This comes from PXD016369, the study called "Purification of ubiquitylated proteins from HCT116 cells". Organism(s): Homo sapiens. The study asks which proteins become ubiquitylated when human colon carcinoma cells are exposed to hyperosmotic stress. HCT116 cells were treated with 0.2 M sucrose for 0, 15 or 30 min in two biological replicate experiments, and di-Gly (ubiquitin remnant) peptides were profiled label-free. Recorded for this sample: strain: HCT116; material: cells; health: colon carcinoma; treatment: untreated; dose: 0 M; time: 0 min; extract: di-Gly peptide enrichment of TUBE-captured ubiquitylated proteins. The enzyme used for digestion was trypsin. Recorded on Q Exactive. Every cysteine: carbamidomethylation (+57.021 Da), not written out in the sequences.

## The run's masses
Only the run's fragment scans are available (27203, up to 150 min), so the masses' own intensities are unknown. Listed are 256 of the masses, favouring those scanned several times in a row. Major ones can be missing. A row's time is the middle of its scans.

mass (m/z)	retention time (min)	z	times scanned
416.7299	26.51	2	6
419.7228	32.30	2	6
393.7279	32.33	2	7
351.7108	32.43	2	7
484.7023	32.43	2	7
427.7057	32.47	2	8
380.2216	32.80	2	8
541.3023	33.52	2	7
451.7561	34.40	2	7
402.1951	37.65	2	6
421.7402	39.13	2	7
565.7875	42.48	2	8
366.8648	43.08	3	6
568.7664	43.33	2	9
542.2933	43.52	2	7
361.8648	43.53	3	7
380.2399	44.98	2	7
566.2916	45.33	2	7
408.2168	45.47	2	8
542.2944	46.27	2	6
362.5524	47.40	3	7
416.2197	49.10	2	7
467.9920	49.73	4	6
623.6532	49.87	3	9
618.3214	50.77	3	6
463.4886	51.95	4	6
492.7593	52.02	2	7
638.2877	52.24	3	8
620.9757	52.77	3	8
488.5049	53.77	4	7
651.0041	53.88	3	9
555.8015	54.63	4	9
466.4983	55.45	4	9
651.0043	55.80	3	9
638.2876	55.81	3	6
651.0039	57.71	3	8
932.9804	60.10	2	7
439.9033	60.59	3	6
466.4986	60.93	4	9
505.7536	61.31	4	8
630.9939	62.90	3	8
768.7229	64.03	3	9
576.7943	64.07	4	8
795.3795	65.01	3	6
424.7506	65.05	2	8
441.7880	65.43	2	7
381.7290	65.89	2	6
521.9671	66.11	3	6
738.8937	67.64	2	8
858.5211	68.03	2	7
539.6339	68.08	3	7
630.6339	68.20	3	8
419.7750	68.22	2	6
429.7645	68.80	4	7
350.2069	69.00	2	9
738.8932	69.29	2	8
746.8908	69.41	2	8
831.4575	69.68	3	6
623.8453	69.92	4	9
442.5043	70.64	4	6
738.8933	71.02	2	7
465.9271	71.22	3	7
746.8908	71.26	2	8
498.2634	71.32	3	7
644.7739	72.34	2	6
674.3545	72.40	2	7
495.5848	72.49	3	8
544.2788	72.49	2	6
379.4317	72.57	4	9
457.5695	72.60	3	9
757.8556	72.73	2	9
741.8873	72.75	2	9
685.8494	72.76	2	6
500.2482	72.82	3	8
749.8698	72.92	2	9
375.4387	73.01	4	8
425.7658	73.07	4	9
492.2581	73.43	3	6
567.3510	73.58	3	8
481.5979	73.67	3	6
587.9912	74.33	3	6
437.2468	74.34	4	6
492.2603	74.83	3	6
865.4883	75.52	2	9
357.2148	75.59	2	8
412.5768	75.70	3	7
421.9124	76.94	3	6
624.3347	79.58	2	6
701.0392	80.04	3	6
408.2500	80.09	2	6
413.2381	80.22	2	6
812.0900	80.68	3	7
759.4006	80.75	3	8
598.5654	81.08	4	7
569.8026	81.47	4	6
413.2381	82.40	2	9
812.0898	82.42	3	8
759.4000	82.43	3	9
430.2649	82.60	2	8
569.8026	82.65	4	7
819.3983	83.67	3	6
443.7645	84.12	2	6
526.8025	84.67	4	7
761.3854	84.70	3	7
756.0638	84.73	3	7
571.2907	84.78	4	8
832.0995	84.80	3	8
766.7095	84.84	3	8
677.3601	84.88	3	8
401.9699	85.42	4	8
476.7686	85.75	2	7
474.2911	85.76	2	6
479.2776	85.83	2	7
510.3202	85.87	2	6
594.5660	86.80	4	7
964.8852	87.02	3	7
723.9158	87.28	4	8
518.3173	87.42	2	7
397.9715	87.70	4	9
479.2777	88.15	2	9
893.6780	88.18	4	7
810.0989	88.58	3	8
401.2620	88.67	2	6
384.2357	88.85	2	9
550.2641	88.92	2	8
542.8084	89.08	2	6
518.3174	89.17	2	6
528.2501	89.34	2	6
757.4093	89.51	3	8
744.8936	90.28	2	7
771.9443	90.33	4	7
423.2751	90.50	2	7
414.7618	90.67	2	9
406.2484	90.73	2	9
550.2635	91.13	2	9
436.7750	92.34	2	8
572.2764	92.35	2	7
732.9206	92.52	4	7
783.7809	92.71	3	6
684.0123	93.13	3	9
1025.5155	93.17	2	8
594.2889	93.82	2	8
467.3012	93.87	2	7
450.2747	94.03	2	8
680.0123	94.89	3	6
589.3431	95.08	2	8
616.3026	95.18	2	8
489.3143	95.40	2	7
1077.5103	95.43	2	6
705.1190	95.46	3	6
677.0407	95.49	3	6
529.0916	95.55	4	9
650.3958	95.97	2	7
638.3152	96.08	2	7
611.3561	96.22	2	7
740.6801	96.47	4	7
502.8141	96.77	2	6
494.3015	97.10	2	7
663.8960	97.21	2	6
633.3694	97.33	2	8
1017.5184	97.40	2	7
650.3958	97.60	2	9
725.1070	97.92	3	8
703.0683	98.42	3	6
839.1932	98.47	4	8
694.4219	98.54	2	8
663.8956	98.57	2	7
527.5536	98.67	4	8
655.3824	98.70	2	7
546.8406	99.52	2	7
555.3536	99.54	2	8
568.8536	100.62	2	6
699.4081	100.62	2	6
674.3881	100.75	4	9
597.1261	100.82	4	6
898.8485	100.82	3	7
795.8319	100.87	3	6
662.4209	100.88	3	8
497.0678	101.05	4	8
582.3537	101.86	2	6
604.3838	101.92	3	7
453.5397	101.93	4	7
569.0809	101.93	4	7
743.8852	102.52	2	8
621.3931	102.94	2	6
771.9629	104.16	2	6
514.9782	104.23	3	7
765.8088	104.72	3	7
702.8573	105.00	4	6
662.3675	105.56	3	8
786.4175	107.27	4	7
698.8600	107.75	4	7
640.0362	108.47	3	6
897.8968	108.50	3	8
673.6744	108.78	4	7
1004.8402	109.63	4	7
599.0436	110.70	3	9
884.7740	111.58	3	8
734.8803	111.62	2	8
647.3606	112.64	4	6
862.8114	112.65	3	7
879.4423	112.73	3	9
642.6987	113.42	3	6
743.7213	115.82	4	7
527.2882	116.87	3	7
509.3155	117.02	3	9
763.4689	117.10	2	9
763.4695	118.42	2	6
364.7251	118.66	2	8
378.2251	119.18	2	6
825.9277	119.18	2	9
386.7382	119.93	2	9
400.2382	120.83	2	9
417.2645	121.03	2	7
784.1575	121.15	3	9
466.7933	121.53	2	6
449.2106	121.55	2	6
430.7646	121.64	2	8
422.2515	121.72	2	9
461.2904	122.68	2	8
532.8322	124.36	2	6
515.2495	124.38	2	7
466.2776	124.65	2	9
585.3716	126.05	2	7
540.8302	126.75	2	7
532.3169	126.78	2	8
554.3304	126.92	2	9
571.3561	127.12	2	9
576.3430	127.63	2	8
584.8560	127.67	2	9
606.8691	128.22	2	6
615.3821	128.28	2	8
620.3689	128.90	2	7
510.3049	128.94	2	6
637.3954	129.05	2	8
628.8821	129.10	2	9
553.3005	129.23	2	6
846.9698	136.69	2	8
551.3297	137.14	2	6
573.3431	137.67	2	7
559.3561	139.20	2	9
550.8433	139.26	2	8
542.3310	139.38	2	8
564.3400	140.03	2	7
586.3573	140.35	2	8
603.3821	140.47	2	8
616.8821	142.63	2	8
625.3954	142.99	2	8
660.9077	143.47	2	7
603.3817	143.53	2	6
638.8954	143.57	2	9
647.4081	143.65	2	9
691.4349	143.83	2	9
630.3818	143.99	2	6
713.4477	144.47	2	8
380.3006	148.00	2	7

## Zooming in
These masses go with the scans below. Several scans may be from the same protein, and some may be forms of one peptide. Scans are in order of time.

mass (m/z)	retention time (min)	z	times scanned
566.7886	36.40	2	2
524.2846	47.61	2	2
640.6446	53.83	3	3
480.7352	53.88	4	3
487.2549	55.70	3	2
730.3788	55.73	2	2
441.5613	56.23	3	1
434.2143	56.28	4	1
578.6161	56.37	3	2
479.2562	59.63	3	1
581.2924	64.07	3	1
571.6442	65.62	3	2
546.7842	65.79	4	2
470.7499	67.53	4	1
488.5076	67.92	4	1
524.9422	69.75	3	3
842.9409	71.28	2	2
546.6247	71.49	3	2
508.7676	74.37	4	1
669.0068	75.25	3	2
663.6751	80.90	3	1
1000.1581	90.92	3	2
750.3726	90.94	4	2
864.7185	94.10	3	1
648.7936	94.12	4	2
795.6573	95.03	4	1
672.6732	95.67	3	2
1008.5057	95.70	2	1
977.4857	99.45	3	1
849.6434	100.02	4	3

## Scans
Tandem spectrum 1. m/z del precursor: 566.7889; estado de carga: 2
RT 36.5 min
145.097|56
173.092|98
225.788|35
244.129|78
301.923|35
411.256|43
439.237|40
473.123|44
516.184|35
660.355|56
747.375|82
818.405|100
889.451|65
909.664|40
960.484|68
Peak labels:
y(5): 747.375
y(6): 818.405
y(7): 889.451
y(8): 960.484
b(2): 173.092
b(3): 244.129
a(2): 145.097
Candidate sequences:
1. TAAAASEK(+114.04)NR 99%
Protein: Leydig cell tumor 10 kDa protein homolog (C19orf53, Q9UNZ5)

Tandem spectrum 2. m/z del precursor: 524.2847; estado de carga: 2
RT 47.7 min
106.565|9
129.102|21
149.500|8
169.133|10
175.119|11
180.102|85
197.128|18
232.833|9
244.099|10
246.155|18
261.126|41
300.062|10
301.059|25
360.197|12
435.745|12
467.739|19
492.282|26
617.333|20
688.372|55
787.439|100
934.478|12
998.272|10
Peak labels:
y(1): 175.119
y(2): 246.155
y(4): 617.333
y(5): 688.372
y(6): 787.439
y(7): 934.478
y(7)++: 467.739
b(2): 261.126
b(3): 360.197
y(7)-CH4SO++: 435.745
b(2)-CH4SO: 197.128
p-CH4SO++: 492.282
Candidate sequences:
1. LM(+15.99)VAK(+114.04)EAR 99%
Protein: Signal recognition particle 9 kDa protein (SRP9, P49458)

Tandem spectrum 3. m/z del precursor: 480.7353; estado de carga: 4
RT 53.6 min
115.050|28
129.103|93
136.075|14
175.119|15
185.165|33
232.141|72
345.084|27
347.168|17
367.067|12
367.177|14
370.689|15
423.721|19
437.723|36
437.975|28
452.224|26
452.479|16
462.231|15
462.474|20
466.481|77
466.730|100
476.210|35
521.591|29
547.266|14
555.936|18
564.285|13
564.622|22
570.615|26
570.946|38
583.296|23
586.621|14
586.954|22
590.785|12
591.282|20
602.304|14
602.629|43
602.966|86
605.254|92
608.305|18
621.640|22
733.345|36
Peak labels:
y(1): 175.119
y(2): 232.141
y(3): 347.168
y(4): 476.210
y(5): 605.254
y(6): 733.345
y(6)++: 367.177
y(7)++: 423.721
y(10)++: 590.785
y(13)+++: 521.591
y(14)+++: 602.304
b(5)++: 370.689
Imm-Y: 136.075
Candidate sequences:
1. DK(+114.04)RPEGYNLKEEDGR 99%
Protein: Serine/threonine-protein phosphatase 2A 55 kDa regulatory subunit B alpha isoform (PPP2R2A, P63151)

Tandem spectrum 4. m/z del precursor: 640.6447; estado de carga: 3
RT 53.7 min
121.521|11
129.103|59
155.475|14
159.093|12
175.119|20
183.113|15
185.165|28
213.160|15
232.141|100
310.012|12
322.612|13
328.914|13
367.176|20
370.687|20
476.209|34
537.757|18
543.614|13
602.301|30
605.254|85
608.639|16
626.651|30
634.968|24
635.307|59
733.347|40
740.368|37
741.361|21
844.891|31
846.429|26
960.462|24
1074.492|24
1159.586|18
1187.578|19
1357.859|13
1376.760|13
Same neutral mass as scan 3, in a different charge state and at about the same time. The peaks in common include that scan's b(5)++, y(1), y(2), y(4), y(5), y(6), y(6)++ and y(14)+++.
Peak labels:
y(1): 175.119
y(2): 232.141
y(4): 476.209
y(5): 605.254
y(6): 733.347
y(6)++: 367.176
y(7): 846.429
y(14)+++: 602.301
b(5): 740.368
b(5)++: 370.687
b(8): 1074.492
b(9): 1187.578
b(13)++: 844.891
a(9): 1159.586
p-NH3+++: 634.968
p++: 960.462
Candidate sequences:
1. DK(+114.04)RPEGYNLKEEDGR 99%
Protein: Serine/threonine-protein phosphatase 2A 55 kDa regulatory subunit B alpha isoform (PPP2R2A, P63151)

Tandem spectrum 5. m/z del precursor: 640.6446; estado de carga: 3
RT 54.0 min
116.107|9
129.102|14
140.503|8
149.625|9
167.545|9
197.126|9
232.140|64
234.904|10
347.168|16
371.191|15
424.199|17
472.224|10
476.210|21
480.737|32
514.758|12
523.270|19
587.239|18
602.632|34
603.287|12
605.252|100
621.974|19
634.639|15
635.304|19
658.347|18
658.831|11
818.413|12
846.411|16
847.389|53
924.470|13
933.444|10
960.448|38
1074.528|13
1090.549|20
Same neutral mass as scan 3, at another charge and at about the same time. A modification may sit on another residue here, which would move the fragments between the two sites. Shared peaks include that scan's y(2), y(3), y(4) and y(5).
Peak labels:
y(2): 232.140
y(3): 347.168
y(4): 476.210
y(5): 605.252
y(6): 847.389
y(6)++: 424.199
b(7): 846.411
b(8): 960.448
b(10)++: 658.347
y(5)-H2O: 587.239
a(7): 818.413
p-H2O+++: 634.639
Candidate sequences:
1. DKRPEGYNLK(+114.04)EEDGR 99%
Protein: Serine/threonine-protein phosphatase 2A 55 kDa regulatory subunit B alpha isoform (PPP2R2A, P63151)

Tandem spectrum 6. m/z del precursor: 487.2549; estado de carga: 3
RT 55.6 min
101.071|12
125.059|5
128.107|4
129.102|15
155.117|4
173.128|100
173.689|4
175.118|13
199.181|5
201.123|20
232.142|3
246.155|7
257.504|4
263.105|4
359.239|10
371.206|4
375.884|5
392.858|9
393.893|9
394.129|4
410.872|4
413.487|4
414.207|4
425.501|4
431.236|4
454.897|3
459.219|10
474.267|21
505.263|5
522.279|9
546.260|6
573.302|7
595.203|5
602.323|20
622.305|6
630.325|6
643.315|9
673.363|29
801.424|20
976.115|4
Peak labels:
y(1): 175.118
y(2): 246.155
y(3): 359.239
y(4): 474.267
y(5): 602.323
y(6): 673.363
y(7): 801.424
y(8)++: 522.279
y(10)++: 630.325
b(2): 201.123
b(11)++: 643.315
a(2): 173.128
internal-K(+114.04)Q: 371.206
internal-DTK(+114.04): 459.219
Imm-Q: 101.071
Candidate sequences:
1. TVDTK(+114.04)QAQDLAR 99%
Protein: GTPase KRas (KRAS, P01116)

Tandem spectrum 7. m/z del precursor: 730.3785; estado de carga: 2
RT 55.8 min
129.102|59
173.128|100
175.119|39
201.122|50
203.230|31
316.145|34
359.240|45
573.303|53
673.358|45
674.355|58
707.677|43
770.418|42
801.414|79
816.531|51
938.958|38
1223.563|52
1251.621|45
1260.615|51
The same neutral mass as scan 6, in a different charge state and at about the same time. The peaks in common include that scan's b(2), y(1), y(3), y(6) and y(7).
Peak labels:
y(1): 175.119
y(3): 359.240
y(6): 673.358
y(7): 801.414
b(2): 201.122
b(3): 316.145
a(2): 173.128
Candidate sequences:
1. TVDTK(+114.04)QAQDLAR 99%
Protein: GTPase KRas (KRAS, P01116)

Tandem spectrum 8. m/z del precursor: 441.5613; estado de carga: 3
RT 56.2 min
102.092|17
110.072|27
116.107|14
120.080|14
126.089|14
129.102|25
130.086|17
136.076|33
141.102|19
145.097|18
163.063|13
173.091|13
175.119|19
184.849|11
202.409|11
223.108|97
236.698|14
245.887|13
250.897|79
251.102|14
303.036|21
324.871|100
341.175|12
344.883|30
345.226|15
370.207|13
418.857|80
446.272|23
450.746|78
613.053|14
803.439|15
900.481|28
Peak labels:
y(1): 175.119
y(3): 345.226
y(4): 446.272
y(6): 803.439
y(7): 900.481
y(7)++: 450.746
b(2): 251.102
a(2): 223.108
Imm-Y: 136.076
Candidate sequences:
1. SYTAPDK(+114.04)TGIR 99%
Protein: Microtubule cross-linking factor 2 (MTCL2, O94964)

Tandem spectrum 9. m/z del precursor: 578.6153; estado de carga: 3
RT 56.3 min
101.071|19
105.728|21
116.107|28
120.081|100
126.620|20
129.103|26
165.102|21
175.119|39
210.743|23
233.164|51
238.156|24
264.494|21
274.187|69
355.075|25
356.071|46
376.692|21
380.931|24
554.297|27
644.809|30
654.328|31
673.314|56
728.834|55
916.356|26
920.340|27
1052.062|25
Peak labels:
y(1): 175.119
y(2): 274.187
y(5): 654.328
y(9)++: 644.809
b(10)++: 673.314
y(11)-NH3++: 728.834
a(2): 233.164
Imm-Q: 101.071
Imm-F: 120.081
Candidate sequences:
1. IFQGNK(+114.04)DYHQDVR 90%
Protein: Discoidin, CUB and LCCL domain-containing protein 2 (DCBLD2, Q96PD2)

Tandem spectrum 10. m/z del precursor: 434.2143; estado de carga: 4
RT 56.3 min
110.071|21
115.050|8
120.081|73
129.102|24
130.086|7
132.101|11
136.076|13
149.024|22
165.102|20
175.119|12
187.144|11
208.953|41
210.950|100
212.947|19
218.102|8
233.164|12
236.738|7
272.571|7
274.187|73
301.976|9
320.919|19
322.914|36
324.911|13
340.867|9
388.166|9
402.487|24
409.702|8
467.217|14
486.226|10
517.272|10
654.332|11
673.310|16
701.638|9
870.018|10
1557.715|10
Same neutral mass as scan 9, at another charge and at about the same time. The peaks in common include scan 9's b(10)++, y(1), y(2) and y(5).
Peak labels:
y(1): 175.119
y(2): 274.187
y(4): 517.272
y(5): 654.332
b(10)++: 673.310
a(2): 233.164
Imm-H: 110.071
Imm-F: 120.081
Imm-Y: 136.076
Candidate sequences:
1. IFQGNK(+114.04)DYHQDVR 90%
Protein: Discoidin, CUB and LCCL domain-containing protein 2 (DCBLD2, Q96PD2)

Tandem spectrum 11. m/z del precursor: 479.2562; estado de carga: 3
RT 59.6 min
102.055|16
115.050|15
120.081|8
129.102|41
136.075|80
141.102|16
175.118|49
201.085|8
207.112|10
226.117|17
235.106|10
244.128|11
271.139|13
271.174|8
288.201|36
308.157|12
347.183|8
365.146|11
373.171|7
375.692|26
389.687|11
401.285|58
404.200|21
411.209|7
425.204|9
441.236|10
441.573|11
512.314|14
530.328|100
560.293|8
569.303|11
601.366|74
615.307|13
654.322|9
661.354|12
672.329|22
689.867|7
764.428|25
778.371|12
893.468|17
Peak labels:
y(1): 175.118
y(2): 288.201
y(3): 401.285
y(4): 530.328
y(5): 601.366
y(6): 764.428
y(7): 893.468
y(10)++: 689.867
b(5): 672.329
y(2)-NH3: 271.174
y(4)-H2O: 512.314
b(5)-H2O: 654.322
internal-AE: 201.085
internal-YA-CO: 207.112
internal-YA: 235.106
internal-DK: 244.128
internal-DKE: 373.171
internal-K(+114.04)DKE: 615.307
Imm-E: 102.055
Imm-Y: 136.075
Candidate sequences:
1. GK(+114.04)DKEYAEIIR 70%
2. GKDK(+114.04)EYAEIIR 30%
The peaks do not settle the modification site.
Protein: Ubiquitin-conjugating enzyme E2 R2 (UBE2R2, Q712K3)

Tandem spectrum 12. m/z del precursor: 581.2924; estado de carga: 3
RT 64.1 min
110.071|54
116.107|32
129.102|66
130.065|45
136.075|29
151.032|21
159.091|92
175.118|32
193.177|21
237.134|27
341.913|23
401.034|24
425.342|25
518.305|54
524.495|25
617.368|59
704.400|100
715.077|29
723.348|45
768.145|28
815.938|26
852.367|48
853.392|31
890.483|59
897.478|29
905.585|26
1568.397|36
Peak labels:
y(1): 175.118
y(3): 518.305
y(4): 617.368
y(5): 704.400
y(6): 890.483
b(2): 237.134
b(7): 723.348
Imm-H: 110.071
Imm-W: 159.091
Candidate sequences:
1. HVLDNSGEWSVTK(+114.04)R 99%
Protein: Dephospho-CoA kinase domain-containing protein (DCAKD, Q8WVC6)

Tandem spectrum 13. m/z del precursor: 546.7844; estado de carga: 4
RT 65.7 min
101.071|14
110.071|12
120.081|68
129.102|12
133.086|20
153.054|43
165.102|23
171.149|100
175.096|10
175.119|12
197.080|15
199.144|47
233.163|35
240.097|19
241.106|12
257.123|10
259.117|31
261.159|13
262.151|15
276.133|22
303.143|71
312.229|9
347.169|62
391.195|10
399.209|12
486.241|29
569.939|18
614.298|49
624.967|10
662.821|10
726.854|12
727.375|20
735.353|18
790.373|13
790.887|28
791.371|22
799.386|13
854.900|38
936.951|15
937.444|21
Peak labels:
y(1): 175.119
y(2): 262.151
y(3): 399.209
y(4): 486.241
y(5): 614.298
y(6): 727.375
y(11)++: 735.353
y(12)++: 799.386
y(14)++: 936.951
y(14)+++: 624.967
b(2): 199.144
b(3): 312.229
y(11)-NH3++: 726.854
y(12)-H2O++: 790.373
y(13)-NH3++: 854.900
a(2): 171.149
internal-IF-CO: 233.163
internal-QQ: 257.123
internal-IF: 261.159
internal-FQ: 276.133
Imm-Q: 101.071
Imm-H: 110.071
Imm-F: 120.081
y(14)++ isotope: 937.444
Candidate sequences:
1. VVIFQQEQENK(+114.04)IQSHSR 99%
Protein: Serine/threonine-protein phosphatase 2A 55 kDa regulatory subunit B alpha isoform (PPP2R2A, P63151)

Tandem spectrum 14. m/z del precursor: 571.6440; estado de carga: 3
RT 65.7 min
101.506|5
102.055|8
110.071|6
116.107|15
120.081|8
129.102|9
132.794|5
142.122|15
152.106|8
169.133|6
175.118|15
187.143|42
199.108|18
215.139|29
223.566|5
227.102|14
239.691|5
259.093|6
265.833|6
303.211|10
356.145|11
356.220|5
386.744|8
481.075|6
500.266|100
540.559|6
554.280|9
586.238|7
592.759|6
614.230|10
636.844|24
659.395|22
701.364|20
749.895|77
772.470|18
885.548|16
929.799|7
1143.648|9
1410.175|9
Peak labels:
y(1): 175.118
y(2): 303.211
y(4): 659.395
y(5): 772.470
y(5)++: 386.744
y(6): 885.548
y(8): 1143.648
y(9)++: 636.844
y(10)++: 701.364
y(11)++: 749.895
y(11)+++: 500.266
b(2): 215.139
a(2): 187.143
internal-TP: 199.108
internal-PE: 227.102
internal-EE: 259.093
internal-PEE: 356.145
internal-PEEEE: 614.230
Imm-E: 102.055
Candidate sequences:
1. LTPEEEEILNK(+114.04)KR 90%
2. LTPEEEEILNKK(+114.04)R 5%
The peaks do not settle the modification site.
Protein: Small ribosomal subunit protein eS8 (RPS8, P62241)

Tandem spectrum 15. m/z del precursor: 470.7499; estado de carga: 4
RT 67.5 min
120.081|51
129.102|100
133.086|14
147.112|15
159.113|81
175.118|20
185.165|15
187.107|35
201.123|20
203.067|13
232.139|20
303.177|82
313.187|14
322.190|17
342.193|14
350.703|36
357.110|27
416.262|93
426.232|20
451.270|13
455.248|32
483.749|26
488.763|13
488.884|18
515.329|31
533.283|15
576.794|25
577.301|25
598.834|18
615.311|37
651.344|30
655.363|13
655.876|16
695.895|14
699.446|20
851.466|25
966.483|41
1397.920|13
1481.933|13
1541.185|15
Peak labels:
y(1): 147.112
y(5): 651.344
y(7): 851.466
y(7)++: 426.232
y(8): 966.483
y(8)++: 483.749
y(9)++: 533.283
y(10)++: 576.794
b(4): 615.311
y(1)-H2O: 129.102
Imm-F: 120.081
y(10)++ isotope: 577.301
Candidate sequences:
1. K(+114.04)KDEISVDSLDFNKK 70%
2. KK(+114.04)DEISVDSLDFNKK 25%
The peaks do not settle the modification site.
Protein: Serine/threonine-protein phosphatase 2A 55 kDa regulatory subunit B alpha isoform (PPP2R2A, P63151)

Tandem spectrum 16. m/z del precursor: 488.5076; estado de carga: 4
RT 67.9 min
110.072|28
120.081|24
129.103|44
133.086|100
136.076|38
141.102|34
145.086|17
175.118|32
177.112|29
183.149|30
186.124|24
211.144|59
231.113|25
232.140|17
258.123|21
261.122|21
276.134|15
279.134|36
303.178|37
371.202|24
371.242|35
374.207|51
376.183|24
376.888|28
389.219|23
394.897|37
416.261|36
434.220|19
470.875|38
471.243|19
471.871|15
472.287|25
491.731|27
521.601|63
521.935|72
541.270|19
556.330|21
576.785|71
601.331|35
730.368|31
Peak labels:
y(1): 175.118
y(3): 371.242
y(3)++: 186.124
y(4): 472.287
y(5): 601.331
y(6): 730.368
y(7)++: 434.220
y(8)++: 491.731
y(9)++: 541.270
y(10)++: 576.785
y(13)+++: 521.601
b(2): 276.134
b(3): 389.219
b(2)-H2O: 258.123
Imm-H: 110.072
Imm-F: 120.081
y(13)+++ isotope: 521.935
Candidate sequences:
1. QFLPAK(+114.04)AVDHEETPVR 99%
Protein: Discoidin, CUB and LCCL domain-containing protein 2 (DCBLD2, Q96PD2)

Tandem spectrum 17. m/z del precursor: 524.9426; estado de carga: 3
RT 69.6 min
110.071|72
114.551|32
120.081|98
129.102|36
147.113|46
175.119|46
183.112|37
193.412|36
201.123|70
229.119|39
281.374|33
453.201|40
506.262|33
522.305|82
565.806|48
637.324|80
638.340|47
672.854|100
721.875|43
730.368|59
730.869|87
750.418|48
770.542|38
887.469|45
Peak labels:
y(1): 175.119
y(4): 522.305
y(5): 637.324
y(6): 750.418
y(7): 887.469
y(10)++: 672.854
y(11)++: 730.368
b(2): 229.119
a(2): 201.123
Imm-H: 110.071
Imm-F: 120.081
y(11)++ isotope: 730.869
Candidate sequences:
1. LDSQK(+114.04)HIDFSLR 99%
Protein: Small ribosomal subunit protein uS4 (RPS9, P46781)

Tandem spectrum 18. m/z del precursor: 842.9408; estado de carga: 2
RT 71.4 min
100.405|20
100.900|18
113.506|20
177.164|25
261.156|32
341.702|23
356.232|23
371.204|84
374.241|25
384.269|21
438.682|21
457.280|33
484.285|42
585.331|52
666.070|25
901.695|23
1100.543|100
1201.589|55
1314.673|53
Peak labels:
y(2): 261.156
y(3): 374.241
y(9): 1100.543
y(10): 1201.589
y(11): 1314.673
b(3): 371.204
b(4): 484.285
b(5): 585.331
Candidate sequences:
1. GAK(+114.04)LTPEEEEILNK 90%
Protein: Small ribosomal subunit protein eS8 (RPS8, P62241)

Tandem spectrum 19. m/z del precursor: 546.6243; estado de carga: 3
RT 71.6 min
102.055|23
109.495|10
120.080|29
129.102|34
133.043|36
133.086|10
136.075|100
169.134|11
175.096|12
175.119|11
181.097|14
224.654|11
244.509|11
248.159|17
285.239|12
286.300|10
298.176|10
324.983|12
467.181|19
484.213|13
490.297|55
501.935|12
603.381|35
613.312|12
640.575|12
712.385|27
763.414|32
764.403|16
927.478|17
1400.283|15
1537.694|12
Peak labels:
y(2): 248.159
y(3): 490.297
y(4): 603.381
y(5): 763.414
b(3): 298.176
b(7): 712.385
y(1)-H2O: 129.102
a(2): 169.134
Imm-E: 102.055
Imm-C(cam): 133.043
Imm-Y: 136.075
Candidate sequences:
1. VPTTLAEYCIK(+114.04)TK 95%
Protein: Ubiquitin-conjugating enzyme E2 R2 (UBE2R2, Q712K3)

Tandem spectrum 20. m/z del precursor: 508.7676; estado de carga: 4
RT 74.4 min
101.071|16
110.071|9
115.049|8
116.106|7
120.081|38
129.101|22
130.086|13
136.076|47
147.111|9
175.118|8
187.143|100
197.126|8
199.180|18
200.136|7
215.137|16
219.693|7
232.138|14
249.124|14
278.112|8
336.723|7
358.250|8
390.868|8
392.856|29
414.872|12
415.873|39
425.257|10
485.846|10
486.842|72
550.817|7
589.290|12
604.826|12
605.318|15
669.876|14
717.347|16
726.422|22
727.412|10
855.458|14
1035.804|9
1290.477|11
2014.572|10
Peak labels: -
Candidate sequences: not identified

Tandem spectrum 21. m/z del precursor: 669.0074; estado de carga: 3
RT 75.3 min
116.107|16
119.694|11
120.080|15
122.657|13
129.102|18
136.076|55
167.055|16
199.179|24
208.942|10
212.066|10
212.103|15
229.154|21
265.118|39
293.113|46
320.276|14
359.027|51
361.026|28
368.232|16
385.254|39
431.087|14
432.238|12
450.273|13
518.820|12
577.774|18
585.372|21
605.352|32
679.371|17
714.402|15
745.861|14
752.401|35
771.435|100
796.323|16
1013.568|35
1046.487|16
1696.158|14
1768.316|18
Peak labels:
y(3): 385.254
y(5): 585.372
y(6): 714.402
y(7): 771.435
y(8): 1013.568
y(10)++: 605.352
b(2): 293.113
b(7): 796.323
y(3)-NH3: 368.232
a(2): 265.118
Imm-Y: 136.076
Candidate sequences:
1. YEIM(+15.99)DGAPVK(+114.04)GESIPIR 90%
Protein: Vacuolar protein sorting-associated protein 26A (VPS26A, O75436)

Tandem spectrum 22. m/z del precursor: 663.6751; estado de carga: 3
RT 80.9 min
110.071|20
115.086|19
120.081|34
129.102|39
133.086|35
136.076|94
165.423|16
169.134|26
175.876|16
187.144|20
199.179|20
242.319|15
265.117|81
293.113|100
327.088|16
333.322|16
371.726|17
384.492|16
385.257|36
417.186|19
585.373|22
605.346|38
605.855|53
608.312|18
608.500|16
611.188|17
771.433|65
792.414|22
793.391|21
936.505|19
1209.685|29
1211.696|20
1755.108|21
Against scan 21, the neutral mass is about 16.00 Da lighter. Recurring here: scan 21's b(2), y(3), y(5), y(7) and y(10)++.
Peak labels:
y(3): 385.257
y(5): 585.373
y(7): 771.433
y(10): 1209.685
y(10)++: 605.346
y(14)++: 792.414
b(2): 293.113
a(2): 265.117
Imm-Y: 136.076
Candidate sequences:
1. YEIMDGAPVK(+114.04)GESIPIR 90%
Protein: Vacuolar protein sorting-associated protein 26A (VPS26A, O75436)

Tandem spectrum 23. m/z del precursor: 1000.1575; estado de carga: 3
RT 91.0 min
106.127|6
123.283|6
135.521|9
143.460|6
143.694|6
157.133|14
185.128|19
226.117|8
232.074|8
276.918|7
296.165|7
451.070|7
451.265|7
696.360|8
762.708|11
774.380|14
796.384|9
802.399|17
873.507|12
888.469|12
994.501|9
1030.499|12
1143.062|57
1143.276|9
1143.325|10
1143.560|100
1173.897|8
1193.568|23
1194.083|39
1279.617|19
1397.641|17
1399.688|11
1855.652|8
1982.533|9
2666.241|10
Peak labels:
y(3): 451.265
y(6): 774.380
y(15)++: 1030.499
y(17)++: 1143.062
y(18)++: 1193.568
b(2): 185.128
b(3)-H2O: 296.165
b(7)-H2O: 696.360
a(2): 157.133
p-NH3+++: 994.501
y(17)++ isotope: 1143.560
Candidate sequences:
1. ALEEGLTPQEICDK(+114.04)YHIIHADIYR 90%
Protein: Methionine--tRNA ligase, cytoplasmic (MARS1, P56192)

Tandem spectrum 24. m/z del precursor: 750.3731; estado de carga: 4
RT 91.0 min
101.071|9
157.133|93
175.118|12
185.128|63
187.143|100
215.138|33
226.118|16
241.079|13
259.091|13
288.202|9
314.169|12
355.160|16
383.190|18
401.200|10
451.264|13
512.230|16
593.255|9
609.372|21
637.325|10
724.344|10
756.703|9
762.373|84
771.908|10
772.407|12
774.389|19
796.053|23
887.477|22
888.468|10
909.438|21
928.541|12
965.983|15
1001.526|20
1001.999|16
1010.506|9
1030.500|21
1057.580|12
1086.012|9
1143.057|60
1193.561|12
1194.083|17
The same neutral mass as scan 23, at another charge and at about the same time. The peaks in common include scan 23's b(2), y(3), y(6), y(15)++ and y(17)++.
Peak labels:
y(1): 175.118
y(3): 451.264
y(5): 637.325
y(6): 774.389
y(7): 887.477
y(11)++: 771.908
y(13)++: 909.438
y(14)++: 965.983
y(15)++: 1030.500
y(17)++: 1143.057
y(17)+++: 762.373
y(18)+++: 796.053
b(2): 185.128
b(3): 314.169
y(16)-NH3++: 1086.012
a(2): 157.133
internal-LT-CO: 187.143
internal-LT: 215.138
internal-PQ: 226.118
internal-EE-H2O: 241.079
internal-EE: 259.091
internal-PQE: 355.160
internal-EGLT: 401.200
Imm-Q: 101.071
y(11)++ isotope: 772.407
Candidate sequences:
1. ALEEGLTPQEICDK(+114.04)YHIIHADIYR 99%
Protein: Methionine--tRNA ligase, cytoplasmic (MARS1, P56192)

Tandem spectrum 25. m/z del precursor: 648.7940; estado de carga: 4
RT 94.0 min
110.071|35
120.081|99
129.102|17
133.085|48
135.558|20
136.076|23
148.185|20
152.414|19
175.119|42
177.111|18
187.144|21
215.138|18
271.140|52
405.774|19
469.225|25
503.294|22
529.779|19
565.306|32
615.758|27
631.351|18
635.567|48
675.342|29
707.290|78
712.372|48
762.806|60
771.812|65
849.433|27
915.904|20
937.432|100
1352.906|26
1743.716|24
Peak labels:
y(1): 175.119
y(4): 565.306
y(5): 712.372
y(6): 849.433
y(11)++: 707.290
y(12)++: 771.812
b(3): 503.294
b(5): 675.342
b(7): 937.432
b(7)++: 469.225
b(14): 1743.716
y(12)-H2O++: 762.806
Imm-H: 110.071
Imm-F: 120.081
Imm-Y: 136.076
Candidate sequences:
1. IK(+114.04)FGDFDIEDSDSCHFNYLR 90%
Protein: Discoidin, CUB and LCCL domain-containing protein 2 (DCBLD2, Q96PD2)

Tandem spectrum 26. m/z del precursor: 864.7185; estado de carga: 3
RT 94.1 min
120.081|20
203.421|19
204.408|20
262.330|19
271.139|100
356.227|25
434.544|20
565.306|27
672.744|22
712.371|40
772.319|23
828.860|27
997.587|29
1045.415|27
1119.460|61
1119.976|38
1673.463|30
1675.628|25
Peak labels:
y(4): 565.306
y(5): 712.371
y(17)++: 1045.415
b(2): 356.227
Imm-F: 120.081
Candidate sequences:
1. IK(+114.04)FGDFDIEDSDSCHFNYLR 60%
Protein: Discoidin, CUB and LCCL domain-containing protein 2 (DCBLD2, Q96PD2), if the peptide is right

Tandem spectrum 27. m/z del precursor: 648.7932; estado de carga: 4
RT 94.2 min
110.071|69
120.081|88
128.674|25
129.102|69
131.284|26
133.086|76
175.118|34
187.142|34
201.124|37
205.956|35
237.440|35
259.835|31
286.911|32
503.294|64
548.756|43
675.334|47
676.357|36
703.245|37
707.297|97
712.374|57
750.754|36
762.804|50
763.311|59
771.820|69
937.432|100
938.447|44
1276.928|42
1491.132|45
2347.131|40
The same precursor as scan 25 and at about the same time. Shared peaks include that scan's b(3), b(5), b(7), y(1), y(5), y(11)++ and y(12)++.
Peak labels:
y(1): 175.118
y(5): 712.374
y(8)++: 548.756
y(11)++: 707.297
y(12)++: 771.820
b(3): 503.294
b(5): 675.334
b(7): 937.432
y(12)-H2O++: 762.804
y(12)-NH3++: 763.311
Imm-H: 110.071
Imm-F: 120.081
Candidate sequences:
1. IK(+114.04)FGDFDIEDSDSCHFNYLR 90%
Protein: Discoidin, CUB and LCCL domain-containing protein 2 (DCBLD2, Q96PD2)

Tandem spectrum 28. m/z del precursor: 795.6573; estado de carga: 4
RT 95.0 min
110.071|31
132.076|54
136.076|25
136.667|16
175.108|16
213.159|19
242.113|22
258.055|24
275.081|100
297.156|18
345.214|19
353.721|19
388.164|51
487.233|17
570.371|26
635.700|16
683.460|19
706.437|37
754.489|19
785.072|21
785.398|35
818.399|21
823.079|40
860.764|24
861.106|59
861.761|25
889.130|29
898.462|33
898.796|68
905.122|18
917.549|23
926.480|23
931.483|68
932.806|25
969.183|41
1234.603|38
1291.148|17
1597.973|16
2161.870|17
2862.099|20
Peak labels:
y(5): 570.371
y(6): 683.460
y(7): 754.489
y(8): 917.549
y(20)+++: 823.079
y(21)+++: 860.764
y(22)+++: 898.462
y(23)+++: 931.483
y(24)+++: 969.183
b(2): 275.081
b(3): 388.164
b(4): 487.233
b(2)-NH3: 258.055
internal-IV: 213.159
Imm-H: 110.071
Imm-Y: 136.076
y(21)+++ isotope: 861.106
y(22)+++ isotope: 898.796
Candidate sequences:
1. NCIVLIDSTPYRQWYESHYALPLGRK 90%
Protein: Small ribosomal subunit protein eS8 (RPS8, P62241)

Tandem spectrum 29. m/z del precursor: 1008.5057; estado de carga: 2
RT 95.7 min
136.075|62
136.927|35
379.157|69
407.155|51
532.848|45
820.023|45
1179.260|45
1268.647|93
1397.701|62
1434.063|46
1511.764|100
Peak labels:
y(9): 1268.647
y(10): 1397.701
b(4): 407.155
Imm-Y: 136.075
Candidate sequences:
1. ADGYVLEGK(+114.04)ELEFYLR 60%
Protein: Small ribosomal subunit protein eS8 (RPS8, P62241), if the peptide is right

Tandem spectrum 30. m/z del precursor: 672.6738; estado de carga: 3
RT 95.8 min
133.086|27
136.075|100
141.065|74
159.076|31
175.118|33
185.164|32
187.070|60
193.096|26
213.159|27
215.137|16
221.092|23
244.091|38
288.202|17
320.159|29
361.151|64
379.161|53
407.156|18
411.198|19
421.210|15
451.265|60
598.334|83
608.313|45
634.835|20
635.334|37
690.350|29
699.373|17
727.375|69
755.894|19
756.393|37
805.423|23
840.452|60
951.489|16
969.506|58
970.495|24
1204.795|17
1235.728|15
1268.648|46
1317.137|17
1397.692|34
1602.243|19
Peak labels:
y(1): 175.118
y(2): 288.202
y(3): 451.265
y(4): 598.334
y(5): 727.375
y(6): 840.452
y(7): 969.506
y(9): 1268.648
y(9)++: 634.835
y(10): 1397.692
y(11)++: 755.894
y(12)++: 805.423
b(2): 187.070
b(3): 244.091
b(4): 407.156
y(7)-H2O: 951.489
y(10)-H2O++: 690.350
a(2): 159.076
a(4): 379.161
internal-VL-CO: 185.164
internal-GY-CO: 193.096
internal-VL: 213.159
internal-GY: 221.092
internal-GYV: 320.159
Imm-Y: 136.075
Candidate sequences:
1. ADGYVLEGK(+114.04)ELEFYLR 99%
Protein: Small ribosomal subunit protein eS8 (RPS8, P62241)

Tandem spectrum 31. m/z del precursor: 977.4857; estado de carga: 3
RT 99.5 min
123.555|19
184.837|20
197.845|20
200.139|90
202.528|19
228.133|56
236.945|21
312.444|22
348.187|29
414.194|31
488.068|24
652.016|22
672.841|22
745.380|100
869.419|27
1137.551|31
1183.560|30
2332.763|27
Peak labels:
y(2): 348.187
y(6): 745.380
b(2): 228.133
b(4): 414.194
b(8)-H2O: 869.419
a(2): 200.139
Candidate sequences:
1. NIADLMTQAGVEELESENKIPATQK(+114.04)S 60%
Protein: Heat shock factor-binding protein 1 (HSBP1, O75506), if the peptide is right

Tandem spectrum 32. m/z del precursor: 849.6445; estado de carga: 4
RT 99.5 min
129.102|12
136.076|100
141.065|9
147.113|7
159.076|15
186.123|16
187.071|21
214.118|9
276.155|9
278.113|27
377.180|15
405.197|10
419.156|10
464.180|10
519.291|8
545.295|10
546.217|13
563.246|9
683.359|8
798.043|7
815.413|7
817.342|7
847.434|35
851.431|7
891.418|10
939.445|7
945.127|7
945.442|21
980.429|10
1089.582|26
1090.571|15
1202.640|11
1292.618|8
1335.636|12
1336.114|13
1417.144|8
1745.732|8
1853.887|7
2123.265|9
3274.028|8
Peak labels:
y(1): 147.113
y(2): 276.155
y(3): 405.197
y(7): 847.434
y(8): 1089.582
y(8)++: 545.295
y(9): 1202.640
y(10)++: 683.359
y(14): 1853.887
y(21)++: 1335.636
y(22)++: 1417.144
y(22)+++: 945.127
b(2): 187.071
b(4): 464.180
b(5): 563.246
y(1)-H2O: 129.102
b(5)-NH3: 546.217
a(2): 159.076
internal-NV-CO: 186.123
internal-NV: 214.118
internal-YN: 278.113
internal-YNV: 377.180
internal-YLK(+114.04): 519.291
Imm-Y: 136.076
Candidate sequences:
1. GEYNVYSTFQSHEPEFDYLK(+114.04)SLEIEEK 90%
Protein: Serine/threonine-protein phosphatase 2A 55 kDa regulatory subunit B alpha isoform (PPP2R2A, P63151) (or a close relative)

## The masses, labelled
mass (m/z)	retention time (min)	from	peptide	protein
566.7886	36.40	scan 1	TAAAASEK(+114.04)NR	C19orf53
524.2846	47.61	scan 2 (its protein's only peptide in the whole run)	LM(+15.99)VAK(+114.04)EAR	SRP9 (rests on one peptide)
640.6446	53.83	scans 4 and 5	DK(+114.04)RPEGYNLKEEDGR	PPP2R2A
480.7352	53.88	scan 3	DK(+114.04)RPEGYNLKEEDGR	PPP2R2A
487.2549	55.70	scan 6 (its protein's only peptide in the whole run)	TVDTK(+114.04)QAQDLAR	KRAS (rests on one peptide)
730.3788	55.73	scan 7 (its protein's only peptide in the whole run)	TVDTK(+114.04)QAQDLAR	KRAS (rests on one peptide)
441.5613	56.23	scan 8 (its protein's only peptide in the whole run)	SYTAPDK(+114.04)TGIR	MTCL2 (rests on one peptide)
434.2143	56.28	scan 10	IFQGNK(+114.04)DYHQDVR	DCBLD2
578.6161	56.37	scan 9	IFQGNK(+114.04)DYHQDVR	DCBLD2
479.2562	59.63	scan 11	GK(+114.04)DKEYAEIIR (site uncertain)	UBE2R2
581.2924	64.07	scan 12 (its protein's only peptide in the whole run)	HVLDNSGEWSVTK(+114.04)R	DCAKD (rests on one peptide)
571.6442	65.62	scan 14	LTPEEEEILNK(+114.04)KR (site uncertain)	RPS8
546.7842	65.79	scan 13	VVIFQQEQENK(+114.04)IQSHSR	PPP2R2A
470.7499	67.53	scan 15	K(+114.04)KDEISVDSLDFNKK (site uncertain)	PPP2R2A
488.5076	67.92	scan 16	QFLPAK(+114.04)AVDHEETPVR	DCBLD2
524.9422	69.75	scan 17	LDSQK(+114.04)HIDFSLR	RPS9
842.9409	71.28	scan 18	GAK(+114.04)LTPEEEEILNK	RPS8
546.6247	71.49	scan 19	VPTTLAEYCIK(+114.04)TK	UBE2R2
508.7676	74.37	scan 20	unlabelled	-
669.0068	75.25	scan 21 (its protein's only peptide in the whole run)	YEIM(+15.99)DGAPVK(+114.04)GESIPIR	VPS26A (rests on one peptide)
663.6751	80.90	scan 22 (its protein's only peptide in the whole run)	YEIMDGAPVK(+114.04)GESIPIR	VPS26A (rests on one peptide)
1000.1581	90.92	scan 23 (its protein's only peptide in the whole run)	ALEEGLTPQEICDK(+114.04)YHIIHADIYR	MARS1 (rests on one peptide)
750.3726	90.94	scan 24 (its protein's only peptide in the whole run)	ALEEGLTPQEICDK(+114.04)YHIIHADIYR	MARS1 (rests on one peptide)
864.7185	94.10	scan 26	IK(+114.04)FGDFDIEDSDSCHFNYLR (uncertain)	DCBLD2, if the peptide is right
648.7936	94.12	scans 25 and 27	IK(+114.04)FGDFDIEDSDSCHFNYLR	DCBLD2
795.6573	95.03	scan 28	NCIVLIDSTPYRQWYESHYALPLGRK	RPS8
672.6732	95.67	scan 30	ADGYVLEGK(+114.04)ELEFYLR	RPS8
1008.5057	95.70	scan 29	ADGYVLEGK(+114.04)ELEFYLR (uncertain)	RPS8, if the peptide is right
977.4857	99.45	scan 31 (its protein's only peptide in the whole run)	NIADLMTQAGVEELESENKIPATQK(+114.04)S (uncertain)	HSBP1, if the peptide is right (rests on one peptide)
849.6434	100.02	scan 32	GEYNVYSTFQSHEPEFDYLK(+114.04)SLEIEEK	PPP2R2A (or a close relative)

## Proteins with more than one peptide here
- Scans 3, 4, 5, 13, 15 and 32: 4 peptides of Serine/threonine-protein phosphatase 2A 55 kDa regulatory subunit B alpha isoform (PPP2R2A, P63151). These scans cover residues 52-95, 128-142 and 404-418 of its 447 residues. 1 of the peptides could also come from a close relative.
- Scans 9, 10, 16, 25 and 27: 3 peptides of Discoidin, CUB and LCCL domain-containing protein 2 (DCBLD2, Q96PD2). These scans cover residues 113-132, 405-417 and 581-596 of its 775 residues. Scan 26 may belong here too.
- Scans 11 and 19: 2 peptides of Ubiquitin-conjugating enzyme E2 R2 (UBE2R2, Q712K3). These scans cover residues 156-166 and 183-195 of its 238 residues.
- Scans 14, 18, 28 and 30: 4 peptides of Small ribosomal subunit protein eS8 (RPS8, P62241). These scans cover residues 99-124, 126-141 and 185-200 of its 208 residues. Scan 29 may belong here too.